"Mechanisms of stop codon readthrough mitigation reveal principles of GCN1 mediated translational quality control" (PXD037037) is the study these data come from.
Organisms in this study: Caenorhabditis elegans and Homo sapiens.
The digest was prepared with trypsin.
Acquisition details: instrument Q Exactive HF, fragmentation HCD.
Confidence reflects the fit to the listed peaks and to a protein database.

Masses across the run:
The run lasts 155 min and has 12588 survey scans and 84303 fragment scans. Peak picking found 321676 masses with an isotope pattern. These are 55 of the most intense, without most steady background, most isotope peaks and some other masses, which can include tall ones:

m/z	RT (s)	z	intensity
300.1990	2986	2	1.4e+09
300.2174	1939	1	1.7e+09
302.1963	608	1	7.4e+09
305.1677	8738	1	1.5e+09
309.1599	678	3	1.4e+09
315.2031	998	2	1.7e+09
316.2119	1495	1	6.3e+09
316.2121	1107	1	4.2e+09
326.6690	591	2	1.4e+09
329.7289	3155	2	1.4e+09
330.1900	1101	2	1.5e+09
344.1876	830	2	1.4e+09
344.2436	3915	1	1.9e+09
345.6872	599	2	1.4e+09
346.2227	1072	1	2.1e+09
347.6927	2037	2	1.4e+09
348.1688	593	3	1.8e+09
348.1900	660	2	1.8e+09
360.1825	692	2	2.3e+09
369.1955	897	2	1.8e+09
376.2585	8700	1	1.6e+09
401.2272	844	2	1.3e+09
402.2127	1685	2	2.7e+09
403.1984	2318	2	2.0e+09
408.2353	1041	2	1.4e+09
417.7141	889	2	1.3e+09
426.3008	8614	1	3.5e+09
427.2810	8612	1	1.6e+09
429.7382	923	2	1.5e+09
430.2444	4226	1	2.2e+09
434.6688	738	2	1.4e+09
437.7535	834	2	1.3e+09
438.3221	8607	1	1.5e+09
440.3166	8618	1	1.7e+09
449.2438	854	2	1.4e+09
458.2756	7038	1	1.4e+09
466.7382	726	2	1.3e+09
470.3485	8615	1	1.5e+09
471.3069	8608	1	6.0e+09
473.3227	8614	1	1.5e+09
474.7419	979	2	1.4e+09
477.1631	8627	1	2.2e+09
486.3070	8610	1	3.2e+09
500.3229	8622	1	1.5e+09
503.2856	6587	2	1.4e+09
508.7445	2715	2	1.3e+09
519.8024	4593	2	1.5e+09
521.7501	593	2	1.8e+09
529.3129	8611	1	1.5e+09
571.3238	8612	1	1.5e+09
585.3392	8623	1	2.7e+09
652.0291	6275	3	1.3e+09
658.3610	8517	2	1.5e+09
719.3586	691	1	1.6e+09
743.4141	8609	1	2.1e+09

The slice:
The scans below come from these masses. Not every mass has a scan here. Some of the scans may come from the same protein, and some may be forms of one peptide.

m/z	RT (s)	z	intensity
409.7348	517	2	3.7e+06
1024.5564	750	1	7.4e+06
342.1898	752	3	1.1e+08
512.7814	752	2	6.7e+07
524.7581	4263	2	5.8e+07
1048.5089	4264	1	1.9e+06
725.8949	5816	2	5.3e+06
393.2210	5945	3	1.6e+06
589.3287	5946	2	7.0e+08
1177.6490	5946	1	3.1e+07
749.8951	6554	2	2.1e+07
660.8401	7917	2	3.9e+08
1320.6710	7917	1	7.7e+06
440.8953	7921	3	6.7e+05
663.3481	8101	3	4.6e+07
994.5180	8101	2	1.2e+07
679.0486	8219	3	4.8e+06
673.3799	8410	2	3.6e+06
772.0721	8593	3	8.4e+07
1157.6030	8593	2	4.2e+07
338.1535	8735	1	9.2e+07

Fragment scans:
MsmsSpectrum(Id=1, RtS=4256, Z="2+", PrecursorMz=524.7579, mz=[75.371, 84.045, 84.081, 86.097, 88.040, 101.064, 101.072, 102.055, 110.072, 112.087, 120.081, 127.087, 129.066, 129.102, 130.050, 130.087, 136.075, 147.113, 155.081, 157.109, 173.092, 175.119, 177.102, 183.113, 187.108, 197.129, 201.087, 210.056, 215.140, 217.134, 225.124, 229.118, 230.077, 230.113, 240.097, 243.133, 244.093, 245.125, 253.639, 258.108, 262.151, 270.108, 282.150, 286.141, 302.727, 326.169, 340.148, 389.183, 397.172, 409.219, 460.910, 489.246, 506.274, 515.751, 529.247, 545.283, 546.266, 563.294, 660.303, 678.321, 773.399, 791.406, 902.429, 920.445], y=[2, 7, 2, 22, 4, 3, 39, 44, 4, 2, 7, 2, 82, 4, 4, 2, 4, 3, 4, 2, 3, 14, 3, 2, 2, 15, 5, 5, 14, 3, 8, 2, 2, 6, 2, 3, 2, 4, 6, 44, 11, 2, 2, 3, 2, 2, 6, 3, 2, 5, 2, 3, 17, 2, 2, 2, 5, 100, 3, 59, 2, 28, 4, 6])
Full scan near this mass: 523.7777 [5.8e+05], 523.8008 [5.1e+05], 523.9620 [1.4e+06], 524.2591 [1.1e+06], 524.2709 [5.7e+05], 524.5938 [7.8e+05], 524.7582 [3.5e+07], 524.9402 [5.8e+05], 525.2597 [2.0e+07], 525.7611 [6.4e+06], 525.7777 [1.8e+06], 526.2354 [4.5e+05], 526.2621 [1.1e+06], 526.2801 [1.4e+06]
Top hit: GAELDGPFSR, secure, 99%
Marked peaks: 84.045 immonium E-H2O, 86.097 immonium L/I, 88.040 immonium D, 101.072 a2, 102.055 immonium E, 112.087 immonium R-NH3, 120.081 immonium F, 127.087 GP-CO internal, 129.066 b2, 155.081 GP internal, 157.109 y1-H2O, 173.092 AE-CO internal, 175.119 y1, 201.087 AE internal, 215.140 EL-CO internal, 225.124 EL-H2O internal, 229.118 LD internal, 230.113 a3, 240.097 b3-H2O, 243.133 EL internal, 245.125 y2-NH3, 258.108 b3, 262.151 y2, 270.108 DGP internal, 282.150 y5²⁺, 286.141 LDG internal, 389.183 GPFS internal, 409.219 y3, 489.246 y4-NH3, 506.274 y4, 515.751 precursor-H2O²⁺, 545.283 y5-H2O, 546.266 y5-NH3, 563.294 y5, 678.321 y6, 773.399 y7-H2O, 791.406 y7, 920.445 y8

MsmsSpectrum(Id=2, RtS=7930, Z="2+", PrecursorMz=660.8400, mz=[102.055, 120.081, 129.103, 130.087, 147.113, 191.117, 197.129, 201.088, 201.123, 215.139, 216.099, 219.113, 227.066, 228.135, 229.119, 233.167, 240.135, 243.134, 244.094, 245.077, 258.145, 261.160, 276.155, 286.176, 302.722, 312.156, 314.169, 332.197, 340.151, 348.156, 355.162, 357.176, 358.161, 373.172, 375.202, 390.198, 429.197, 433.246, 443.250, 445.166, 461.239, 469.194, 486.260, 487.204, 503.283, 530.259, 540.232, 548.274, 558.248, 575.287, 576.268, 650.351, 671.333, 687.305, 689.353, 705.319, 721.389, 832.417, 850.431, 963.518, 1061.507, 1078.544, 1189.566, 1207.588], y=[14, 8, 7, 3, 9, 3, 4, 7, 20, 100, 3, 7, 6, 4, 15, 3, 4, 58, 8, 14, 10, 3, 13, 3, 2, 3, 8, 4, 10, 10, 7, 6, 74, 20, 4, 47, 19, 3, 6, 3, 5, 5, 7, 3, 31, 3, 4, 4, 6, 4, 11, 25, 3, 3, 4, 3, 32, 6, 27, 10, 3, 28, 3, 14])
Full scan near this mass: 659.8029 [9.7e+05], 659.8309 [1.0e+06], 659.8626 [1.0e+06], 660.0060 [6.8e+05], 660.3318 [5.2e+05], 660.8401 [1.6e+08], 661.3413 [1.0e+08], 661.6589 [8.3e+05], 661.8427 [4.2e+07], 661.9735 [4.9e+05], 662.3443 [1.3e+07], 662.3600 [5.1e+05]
Top hit: IEDLEAFLNEK, secure, 99%
Marked peaks: 102.055 immonium E, 120.081 immonium F, 129.103 y1-H2O, 130.087 y1-NH3, 147.113 y1, 191.117 AF-CO internal, 201.088 EA internal, 201.123 DL-CO internal, 215.139 a2, 216.099 NE-CO internal, 219.113 AF internal, 227.066 ED-H2O internal, 228.135 LN internal, 229.119 DL internal, 243.134 b2, 244.094 NE internal, 245.077 ED internal, 258.145 y2-H2O, 261.160 FL internal, 276.155 y2, 314.169 LEA internal, 332.197 AFL internal, 340.151 b3-H2O, 348.156 EAF internal, 357.176 LNE internal, 358.161 b3, 373.172 y3-NH3, 375.202 FLN internal, 390.198 y3, 429.197 DLEA internal, 461.239 LEAF internal, 486.260 y4-NH3, 487.204 EDLE internal, 503.283 y4, 650.351 y5, 721.389 y6, 832.417 y7-H2O, 850.431 y7, 963.518 y8, 1061.507 y9-NH3, 1078.544 y9, 1189.566 y10-H2O, 1207.588 y10

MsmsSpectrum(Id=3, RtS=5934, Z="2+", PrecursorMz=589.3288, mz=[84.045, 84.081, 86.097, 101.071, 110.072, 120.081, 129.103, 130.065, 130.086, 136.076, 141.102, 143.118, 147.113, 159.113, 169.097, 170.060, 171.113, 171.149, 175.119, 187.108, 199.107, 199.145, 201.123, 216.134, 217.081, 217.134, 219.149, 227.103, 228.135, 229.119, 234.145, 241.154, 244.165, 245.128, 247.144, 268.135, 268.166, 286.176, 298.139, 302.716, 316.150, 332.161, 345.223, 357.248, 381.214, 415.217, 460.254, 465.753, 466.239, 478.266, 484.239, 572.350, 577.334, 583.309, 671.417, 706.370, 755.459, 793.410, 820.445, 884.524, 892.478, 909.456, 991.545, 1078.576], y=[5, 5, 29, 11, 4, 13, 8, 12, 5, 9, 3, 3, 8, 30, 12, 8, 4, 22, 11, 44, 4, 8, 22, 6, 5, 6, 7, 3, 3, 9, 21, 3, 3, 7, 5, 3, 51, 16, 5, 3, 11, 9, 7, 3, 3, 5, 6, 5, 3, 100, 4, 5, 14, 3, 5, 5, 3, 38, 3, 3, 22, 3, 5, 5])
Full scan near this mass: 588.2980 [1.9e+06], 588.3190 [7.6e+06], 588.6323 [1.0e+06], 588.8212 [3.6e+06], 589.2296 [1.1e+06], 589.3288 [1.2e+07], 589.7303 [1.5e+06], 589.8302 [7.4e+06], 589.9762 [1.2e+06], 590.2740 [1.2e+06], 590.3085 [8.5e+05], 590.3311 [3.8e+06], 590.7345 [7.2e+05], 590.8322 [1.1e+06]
Top hit: VSVVSEVPFSK, secure, 99%
Marked peaks: 84.045 immonium E-H2O, 84.081 immonium K-NH3, 120.081 immonium F, 129.103 y1-H2O, 130.086 y1-NH3, 147.113 y1, 159.113 a2, 169.097 b2-H2O, 171.149 VV-CO internal, 187.108 b2, 199.145 VV internal, 201.123 EV-CO internal, 216.134 y2-H2O, 217.081 SE internal, 217.134 PF-CO internal, 229.119 EV internal, 234.145 y2, 245.128 PF internal, 268.166 b3-H2O, 286.176 b3, 298.139 VSE-H2O internal, 316.150 VSE internal, 332.161 PFS internal, 381.214 y3, 415.217 VVSE internal, 460.254 y4-H2O, 478.266 y4, 577.334 y5, 583.309 b6-H2O, 706.370 y6, 793.410 y7, 892.478 y8, 991.545 y9, 1078.576 y10

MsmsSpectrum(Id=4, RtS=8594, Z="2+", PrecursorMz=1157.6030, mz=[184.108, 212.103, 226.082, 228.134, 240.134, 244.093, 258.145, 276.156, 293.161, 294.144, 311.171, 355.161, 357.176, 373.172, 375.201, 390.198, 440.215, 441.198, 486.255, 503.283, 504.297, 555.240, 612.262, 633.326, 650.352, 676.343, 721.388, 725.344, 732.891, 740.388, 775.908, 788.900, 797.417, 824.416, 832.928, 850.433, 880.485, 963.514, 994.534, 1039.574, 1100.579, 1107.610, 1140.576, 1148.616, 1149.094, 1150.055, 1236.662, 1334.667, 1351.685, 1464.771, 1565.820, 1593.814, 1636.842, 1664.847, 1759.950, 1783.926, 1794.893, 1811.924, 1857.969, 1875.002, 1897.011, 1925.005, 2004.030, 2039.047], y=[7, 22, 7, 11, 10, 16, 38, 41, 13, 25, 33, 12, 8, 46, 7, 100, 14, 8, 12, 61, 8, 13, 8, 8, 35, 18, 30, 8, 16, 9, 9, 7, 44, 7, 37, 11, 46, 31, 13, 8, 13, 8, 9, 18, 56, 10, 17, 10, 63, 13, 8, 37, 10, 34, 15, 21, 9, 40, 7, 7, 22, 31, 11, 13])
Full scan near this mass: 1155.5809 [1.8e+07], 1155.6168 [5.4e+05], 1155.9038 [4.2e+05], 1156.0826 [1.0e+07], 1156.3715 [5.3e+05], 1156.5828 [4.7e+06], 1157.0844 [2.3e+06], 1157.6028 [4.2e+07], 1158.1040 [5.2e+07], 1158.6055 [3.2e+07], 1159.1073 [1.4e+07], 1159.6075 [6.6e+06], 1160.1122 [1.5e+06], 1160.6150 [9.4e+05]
Relative to scan 2, the neutral mass is about 993.53 Da heavier. Recurring here: that scan's y2, y3, y4, y5, y6, y7 and y8. Shifted by that mass: scan 2's b2 to 1236.662 (b11 here), b3 to 1351.685 (b12 here).
Top hit: NPVEDGILRIEDLEAFLNEK, secure, 99%
Marked peaks: 184.108 a2, 212.103 b2, 226.082 NE-H2O internal, 228.134 LN internal, 244.093 NE internal, 258.145 y2-H2O, 276.156 y2, 293.161 b3-H2O, 294.144 b3-NH3, 311.171 b3, 357.176 LNE internal, 373.172 y3-NH3, 375.201 FLN internal, 390.198 y3, 440.215 b4, 441.198 PVED internal, 486.255 y4-NH3, 503.283 y4, 555.240 b5, 612.262 b6, 633.326 y5-NH3, 650.352 y5, 676.343 b12²⁺, 721.388 y6, 725.344 b7, 732.891 b13²⁺, 788.900 b14-NH3²⁺, 797.417 b14²⁺, 824.416 b15-NH3²⁺, 832.928 b15²⁺, 850.433 y7, 880.485 y15²⁺, 963.514 y8, 994.534 b9, 1100.579 y19²⁺, 1107.610 b10, 1149.094 precursor-NH3²⁺, 1236.662 b11, 1334.667 b12-NH3, 1351.685 b12, 1464.771 b13, 1565.820 a14, 1593.814 b14, 1664.847 b15, 1759.950 y15, 1783.926 a16, 1794.893 b16-NH3, 1811.924 b16, 1857.969 y16-NH3, 1875.002 y16, 1897.011 a17, 1925.005 b17, 2004.030 y17, 2039.047 b18

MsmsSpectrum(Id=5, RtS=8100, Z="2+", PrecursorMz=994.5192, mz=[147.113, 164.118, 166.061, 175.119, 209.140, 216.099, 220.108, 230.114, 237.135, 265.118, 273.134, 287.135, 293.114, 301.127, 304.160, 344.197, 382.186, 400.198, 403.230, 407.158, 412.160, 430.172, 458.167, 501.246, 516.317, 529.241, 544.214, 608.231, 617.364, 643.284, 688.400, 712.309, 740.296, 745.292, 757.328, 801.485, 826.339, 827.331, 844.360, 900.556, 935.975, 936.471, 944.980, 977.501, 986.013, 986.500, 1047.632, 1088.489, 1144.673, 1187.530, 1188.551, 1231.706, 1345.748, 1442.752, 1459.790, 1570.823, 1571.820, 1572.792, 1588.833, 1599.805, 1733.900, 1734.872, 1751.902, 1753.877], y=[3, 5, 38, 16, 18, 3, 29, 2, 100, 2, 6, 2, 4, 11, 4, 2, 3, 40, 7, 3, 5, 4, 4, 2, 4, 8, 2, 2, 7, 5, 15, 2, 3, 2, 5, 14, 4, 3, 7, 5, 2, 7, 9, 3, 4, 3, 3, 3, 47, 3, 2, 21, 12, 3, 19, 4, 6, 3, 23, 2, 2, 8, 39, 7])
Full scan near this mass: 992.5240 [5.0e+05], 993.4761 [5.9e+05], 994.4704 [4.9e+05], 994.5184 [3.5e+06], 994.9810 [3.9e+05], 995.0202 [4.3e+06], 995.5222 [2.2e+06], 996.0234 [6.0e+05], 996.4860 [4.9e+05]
Top hit: VHYENNSPFVIATIVER, secure, 99%
Marked peaks: 175.119 y1, 209.140 a2, 237.135 b2, 265.118 YE-CO internal, 273.134 HY-CO internal, 287.135 y2-NH3, 293.114 YE internal, 301.127 HY internal, 304.160 y2, 344.197 PFV internal, 382.186 b3-H2O, 400.198 b3, 403.230 y3, 407.158 YEN internal, 412.160 HYE-H2O internal, 430.172 HYE internal, 501.246 a4, 516.317 y4, 529.241 b4, 544.214 HYEN internal, 617.364 y5, 643.284 b5, 688.400 y6, 740.296 b6-NH3, 757.328 b6, 801.485 y7, 827.331 b7-NH3, 844.360 b7, 900.556 y8, 935.975 y16-H2O²⁺, 936.471 y16-NH3²⁺, 944.980 y16²⁺, 1088.489 b9, 1144.673 y10, 1231.706 y11, 1345.748 y12, 1459.790 y13, 1570.823 y14-H2O, 1571.820 y14-NH3, 1588.833 y14, 1733.900 y15-H2O, 1734.872 y15-NH3, 1751.902 y15

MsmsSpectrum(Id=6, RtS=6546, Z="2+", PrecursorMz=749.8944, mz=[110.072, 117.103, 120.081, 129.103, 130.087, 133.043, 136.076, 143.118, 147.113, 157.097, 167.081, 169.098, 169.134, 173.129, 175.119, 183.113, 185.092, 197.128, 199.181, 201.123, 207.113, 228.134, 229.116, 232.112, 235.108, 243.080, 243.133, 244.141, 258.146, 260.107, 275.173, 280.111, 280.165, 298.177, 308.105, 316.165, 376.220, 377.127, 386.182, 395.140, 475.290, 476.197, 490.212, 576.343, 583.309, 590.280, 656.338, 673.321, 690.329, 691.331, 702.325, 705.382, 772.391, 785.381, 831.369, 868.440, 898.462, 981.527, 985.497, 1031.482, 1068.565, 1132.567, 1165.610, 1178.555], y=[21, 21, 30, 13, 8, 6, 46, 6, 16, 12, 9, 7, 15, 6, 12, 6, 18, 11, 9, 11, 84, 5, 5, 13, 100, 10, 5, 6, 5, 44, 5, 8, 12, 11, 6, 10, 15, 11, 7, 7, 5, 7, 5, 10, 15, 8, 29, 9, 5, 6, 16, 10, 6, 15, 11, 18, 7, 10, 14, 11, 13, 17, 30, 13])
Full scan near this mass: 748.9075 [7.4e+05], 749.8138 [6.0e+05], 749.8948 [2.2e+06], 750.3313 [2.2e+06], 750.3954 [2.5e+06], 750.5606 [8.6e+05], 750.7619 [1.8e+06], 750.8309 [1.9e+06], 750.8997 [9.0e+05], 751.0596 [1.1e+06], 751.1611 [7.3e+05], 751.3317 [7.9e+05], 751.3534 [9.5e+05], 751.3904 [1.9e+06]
Top hit: AYVPSLYETVTQK, secure, 99%
Marked peaks: 129.103 y1-H2O, 130.087 y1-NH3, 136.076 immonium Y, 147.113 y1, 157.097 PS-CO internal, 167.081 PS-H2O internal, 169.134 VP-CO internal, 173.129 SL-CO internal, 183.113 SL-H2O internal, 185.092 PS internal, 197.128 VP internal, 201.123 SL internal, 207.113 a2, 235.108 b2, 258.146 y2-NH3, 275.173 y2, 280.165 PSL-H2O internal, 298.177 PSL internal, 316.165 b3-H2O, 376.220 y3, 475.290 y4, 576.343 y5, 583.309 y10²⁺, 590.280 PSLYE internal, 691.331 PSLYET internal, 705.382 y6, 868.440 y7, 981.527 y8, 1068.565 y9, 1165.610 y10

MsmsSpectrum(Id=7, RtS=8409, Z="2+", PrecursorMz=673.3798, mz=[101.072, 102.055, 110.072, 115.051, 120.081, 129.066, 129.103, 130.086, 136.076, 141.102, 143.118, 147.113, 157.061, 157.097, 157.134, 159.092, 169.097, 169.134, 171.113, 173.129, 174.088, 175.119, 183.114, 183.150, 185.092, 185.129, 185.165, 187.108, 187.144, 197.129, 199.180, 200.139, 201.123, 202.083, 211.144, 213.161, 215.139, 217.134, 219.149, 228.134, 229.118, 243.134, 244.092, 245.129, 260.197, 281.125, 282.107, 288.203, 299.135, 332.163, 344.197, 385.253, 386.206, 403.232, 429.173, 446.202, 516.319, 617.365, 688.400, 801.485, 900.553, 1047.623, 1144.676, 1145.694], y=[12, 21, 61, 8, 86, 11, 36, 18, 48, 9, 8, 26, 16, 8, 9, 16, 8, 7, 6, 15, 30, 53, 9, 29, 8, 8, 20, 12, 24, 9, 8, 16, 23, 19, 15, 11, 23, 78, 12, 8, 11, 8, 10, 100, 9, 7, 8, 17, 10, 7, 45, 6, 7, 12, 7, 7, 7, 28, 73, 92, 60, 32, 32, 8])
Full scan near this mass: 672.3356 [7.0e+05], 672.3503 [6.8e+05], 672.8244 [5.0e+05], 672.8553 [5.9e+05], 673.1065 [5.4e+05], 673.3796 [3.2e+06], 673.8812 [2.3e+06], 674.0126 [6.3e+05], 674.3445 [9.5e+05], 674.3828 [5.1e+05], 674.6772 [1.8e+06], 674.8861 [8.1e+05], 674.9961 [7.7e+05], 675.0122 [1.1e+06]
Relative to scan 5, the neutral mass is about 642.28 Da lighter. Recurring here: that scan's y1, y3, y4, y5, y6, y7, y8 and y10. Shifted by that mass: scan 5's b7 to 202.083 (b2 here), b9 to 446.202 (b4 here).
Top hit: NSPFVIATIVER, secure, 99%
Marked peaks: 102.055 immonium E, 120.081 immonium F, 174.088 a2, 175.119 y1, 202.083 b2, 281.125 b3-H2O, 282.107 b3-NH3, 299.135 b3, 332.163 SPF internal, 344.197 PFV internal, 386.206 y3-NH3, 403.232 y3, 446.202 b4, 516.319 y4, 617.365 y5, 688.400 y6, 801.485 y7, 900.553 y8, 1047.623 y9, 1144.676 y10

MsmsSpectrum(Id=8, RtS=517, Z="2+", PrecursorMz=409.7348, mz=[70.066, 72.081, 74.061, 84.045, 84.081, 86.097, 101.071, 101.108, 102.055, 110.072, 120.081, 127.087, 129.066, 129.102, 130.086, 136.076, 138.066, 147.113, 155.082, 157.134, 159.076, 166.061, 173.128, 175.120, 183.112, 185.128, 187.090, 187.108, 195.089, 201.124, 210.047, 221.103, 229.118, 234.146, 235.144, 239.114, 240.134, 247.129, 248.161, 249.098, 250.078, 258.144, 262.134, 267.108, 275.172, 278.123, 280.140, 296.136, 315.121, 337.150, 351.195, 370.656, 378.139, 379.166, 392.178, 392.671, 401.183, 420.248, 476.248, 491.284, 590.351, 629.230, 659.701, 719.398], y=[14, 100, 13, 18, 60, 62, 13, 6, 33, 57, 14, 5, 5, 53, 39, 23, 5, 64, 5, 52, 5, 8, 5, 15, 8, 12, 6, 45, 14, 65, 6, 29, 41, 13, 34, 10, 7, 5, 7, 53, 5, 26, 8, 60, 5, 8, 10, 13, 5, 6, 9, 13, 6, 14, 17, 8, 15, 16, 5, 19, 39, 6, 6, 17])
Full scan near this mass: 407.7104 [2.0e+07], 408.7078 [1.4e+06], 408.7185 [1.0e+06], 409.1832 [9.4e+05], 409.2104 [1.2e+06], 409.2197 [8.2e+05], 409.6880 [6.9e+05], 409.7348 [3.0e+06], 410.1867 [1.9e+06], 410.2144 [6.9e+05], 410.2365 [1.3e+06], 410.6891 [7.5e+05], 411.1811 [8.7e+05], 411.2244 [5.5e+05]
Top hit: VEVAK[Carboxymethyl]SK, favoured, 75%; or something else, outside chance, 25%
Marked peaks: 72.081 immonium V, 84.045 immonium E-H2O, 84.081 immonium K-NH3, 101.108 immonium K, 102.055 immonium E, 129.102 y1-H2O, 130.086 y1-NH3, 147.113 y1, 201.124 a2, 229.118 b2, 234.146 y2, 351.195 y6-H2O²⁺, 420.248 y3, 491.284 y4, 590.351 y5, 719.398 y6

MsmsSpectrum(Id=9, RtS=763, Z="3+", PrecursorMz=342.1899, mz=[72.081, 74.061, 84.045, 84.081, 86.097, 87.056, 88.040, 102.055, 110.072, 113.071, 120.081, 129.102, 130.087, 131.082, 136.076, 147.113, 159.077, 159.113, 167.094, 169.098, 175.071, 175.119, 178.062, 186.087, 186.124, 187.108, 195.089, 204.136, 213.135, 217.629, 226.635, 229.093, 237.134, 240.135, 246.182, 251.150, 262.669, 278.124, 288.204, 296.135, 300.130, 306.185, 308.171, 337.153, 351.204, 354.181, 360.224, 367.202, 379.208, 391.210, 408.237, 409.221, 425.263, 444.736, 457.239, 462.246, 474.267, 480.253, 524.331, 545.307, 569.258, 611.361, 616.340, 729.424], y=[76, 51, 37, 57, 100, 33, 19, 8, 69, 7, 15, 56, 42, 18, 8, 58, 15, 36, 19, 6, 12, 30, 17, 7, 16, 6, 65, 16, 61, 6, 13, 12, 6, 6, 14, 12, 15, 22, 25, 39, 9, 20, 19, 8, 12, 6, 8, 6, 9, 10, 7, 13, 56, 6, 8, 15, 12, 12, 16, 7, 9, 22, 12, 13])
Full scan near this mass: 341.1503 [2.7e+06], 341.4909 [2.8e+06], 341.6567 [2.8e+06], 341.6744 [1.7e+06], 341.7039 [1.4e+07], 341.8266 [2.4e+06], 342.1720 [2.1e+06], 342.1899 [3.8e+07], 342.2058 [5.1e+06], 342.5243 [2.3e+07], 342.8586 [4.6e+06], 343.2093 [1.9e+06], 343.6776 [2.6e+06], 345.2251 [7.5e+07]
Top hit: TGHLAANNVK, secure, 99%
Marked peaks: 72.081 immonium V, 74.061 y1²⁺, 84.081 immonium K-NH3, 86.097 immonium L/I, 87.056 immonium N, 110.072 immonium H, 129.102 y1-H2O, 130.087 y1-NH3, 131.082 a2, 147.113 y1, 159.077 b2, 167.094 GH-CO internal, 186.087 AN internal, 195.089 GH internal, 229.093 NN internal, 246.182 y2, 251.150 HL internal, 278.124 b3-H2O, 296.135 b3, 300.130 ANN internal, 308.171 GHL internal, 360.224 y3, 379.208 GHLA internal, 391.210 b4-H2O, 409.221 b4, 457.239 y4-NH3, 462.246 b5-H2O, 474.267 y4, 480.253 b5, 545.307 y5, 616.340 y6, 729.424 y7

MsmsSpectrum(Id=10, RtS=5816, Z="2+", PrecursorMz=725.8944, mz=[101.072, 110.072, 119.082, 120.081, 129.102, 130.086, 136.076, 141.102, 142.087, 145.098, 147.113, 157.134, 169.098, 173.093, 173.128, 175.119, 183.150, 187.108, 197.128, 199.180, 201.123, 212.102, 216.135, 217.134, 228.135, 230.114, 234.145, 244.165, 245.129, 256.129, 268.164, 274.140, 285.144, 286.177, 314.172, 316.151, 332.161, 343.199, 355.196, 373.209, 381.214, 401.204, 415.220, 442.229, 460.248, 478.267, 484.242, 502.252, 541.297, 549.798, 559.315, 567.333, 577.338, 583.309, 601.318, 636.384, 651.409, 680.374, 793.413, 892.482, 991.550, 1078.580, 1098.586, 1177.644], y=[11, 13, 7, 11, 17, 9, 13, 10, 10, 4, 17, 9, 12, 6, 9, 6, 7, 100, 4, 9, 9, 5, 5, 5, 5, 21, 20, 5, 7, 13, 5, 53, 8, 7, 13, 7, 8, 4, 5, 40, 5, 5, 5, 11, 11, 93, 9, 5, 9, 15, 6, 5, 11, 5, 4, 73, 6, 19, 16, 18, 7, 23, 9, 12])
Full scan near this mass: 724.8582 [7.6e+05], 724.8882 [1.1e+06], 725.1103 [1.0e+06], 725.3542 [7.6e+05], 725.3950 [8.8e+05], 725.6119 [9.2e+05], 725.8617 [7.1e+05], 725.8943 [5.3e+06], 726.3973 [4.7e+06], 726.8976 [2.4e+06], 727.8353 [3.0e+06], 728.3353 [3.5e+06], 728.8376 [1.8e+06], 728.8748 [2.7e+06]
Relative to scan 3, the neutral mass is about 273.13 Da heavier. Shared peaks include that scan's y2, y3, y4, y5, y7, y8, y9 and y10. Moved by the same mass: that scan's b3 to 559.315 (b5 here).
Top hit: SK[Carboxymethyl]VSVVSEVPFSK, favoured, 70%; or something else, outside chance, 30%
Marked peaks: 120.081 immonium F, 129.102 y1-H2O, 130.086 y1-NH3, 147.113 y1, 169.098 VS-H2O internal, 187.108 VS internal, 197.128 VP internal, 216.135 y2-H2O, 217.134 PF-CO internal, 234.145 y2, 245.129 PF internal, 256.129 b2-H2O, 274.140 b2, 286.177 K[Carboxymethyl]V internal, 316.151 VSE internal, 332.161 PFS internal, 355.196 b3-H2O, 373.209 b3, 381.214 y3, 415.220 VVSE internal, 442.229 b4-H2O, 478.267 y4, 541.297 b5-H2O, 559.315 b5, 577.338 y5, 793.413 y7, 892.482 y8, 991.550 y9, 1078.580 y10, 1177.644 y11

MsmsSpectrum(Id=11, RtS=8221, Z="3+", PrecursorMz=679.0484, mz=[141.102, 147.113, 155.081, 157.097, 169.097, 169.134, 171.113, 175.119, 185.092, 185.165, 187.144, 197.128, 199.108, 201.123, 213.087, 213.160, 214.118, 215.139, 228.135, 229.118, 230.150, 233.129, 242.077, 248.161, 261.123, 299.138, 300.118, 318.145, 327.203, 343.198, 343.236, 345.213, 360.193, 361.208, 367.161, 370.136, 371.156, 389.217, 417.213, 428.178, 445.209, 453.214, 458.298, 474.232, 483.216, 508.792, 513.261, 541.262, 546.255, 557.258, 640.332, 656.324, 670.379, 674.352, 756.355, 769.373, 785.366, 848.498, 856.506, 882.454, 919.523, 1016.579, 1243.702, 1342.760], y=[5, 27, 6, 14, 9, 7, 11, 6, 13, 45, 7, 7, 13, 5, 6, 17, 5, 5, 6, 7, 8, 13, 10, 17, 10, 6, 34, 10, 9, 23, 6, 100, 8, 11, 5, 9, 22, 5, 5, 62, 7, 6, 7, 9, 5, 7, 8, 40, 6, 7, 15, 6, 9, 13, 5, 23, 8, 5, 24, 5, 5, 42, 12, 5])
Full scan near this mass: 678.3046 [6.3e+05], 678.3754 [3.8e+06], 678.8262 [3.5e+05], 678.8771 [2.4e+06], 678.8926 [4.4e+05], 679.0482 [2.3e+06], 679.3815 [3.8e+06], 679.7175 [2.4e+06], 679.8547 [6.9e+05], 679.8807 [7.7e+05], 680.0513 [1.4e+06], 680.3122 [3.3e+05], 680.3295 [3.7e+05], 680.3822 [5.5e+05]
Top hit: VIYGPYVNIPAFETKPVK, probable, 90%
Marked peaks: 147.113 y1, 185.165 a2, 213.160 b2, 343.236 y3, 508.792 y9²⁺, 848.498 y7, 919.523 y8, 1016.579 y9, 1243.702 y11, 1342.760 y12

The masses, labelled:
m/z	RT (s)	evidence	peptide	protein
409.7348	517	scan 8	VEVAK[Carboxymethyl]SK (uncertain)	rpl-22, if the peptide is right
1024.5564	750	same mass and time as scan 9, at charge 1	TGHLAANNVK	rpl-22
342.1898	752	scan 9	TGHLAANNVK	rpl-22
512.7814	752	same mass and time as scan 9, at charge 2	TGHLAANNVK	rpl-22
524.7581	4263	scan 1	GAELDGPFSR	ribo-1
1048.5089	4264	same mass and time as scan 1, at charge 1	GAELDGPFSR	ribo-1
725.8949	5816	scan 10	SK[Carboxymethyl]VSVVSEVPFSK (uncertain)	rpl-22, if the peptide is right
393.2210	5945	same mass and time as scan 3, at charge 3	VSVVSEVPFSK	rpl-22
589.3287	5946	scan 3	VSVVSEVPFSK	rpl-22
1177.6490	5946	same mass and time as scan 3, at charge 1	VSVVSEVPFSK	rpl-22
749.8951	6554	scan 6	AYVPSLYETVTQK	ribo-1
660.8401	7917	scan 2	IEDLEAFLNEK	rpl-22
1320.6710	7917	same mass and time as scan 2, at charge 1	IEDLEAFLNEK	rpl-22
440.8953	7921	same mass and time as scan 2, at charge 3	IEDLEAFLNEK	rpl-22
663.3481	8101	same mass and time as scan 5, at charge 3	VHYENNSPFVIATIVER	ribo-1
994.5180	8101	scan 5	VHYENNSPFVIATIVER	ribo-1
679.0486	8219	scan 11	VIYGPYVNIPAFETKPVK	ribo-1
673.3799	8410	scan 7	NSPFVIATIVER	ribo-1
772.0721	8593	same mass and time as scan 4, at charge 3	NPVEDGILRIEDLEAFLNEK	rpl-22
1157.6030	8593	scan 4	NPVEDGILRIEDLEAFLNEK	rpl-22
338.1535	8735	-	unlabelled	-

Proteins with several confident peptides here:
- Scans 1, 5, 6, 7 and 11: 5 peptides of Dolichyl-diphosphooligosaccharide--protein glycosyltransferase subunit 1 (ribo-1, Q9GZH4). These scans cover residues 141-153, 180-214 and 236-245 of its 586 residues.
- Scans 2, 3, 4 and 9: 4 peptides of Large ribosomal subunit protein eL22 (rpl-22, P52819). These scans cover residues 29-48, 55-64 and 72-82 of its 130 residues. Scans 8 and 10 may belong here too.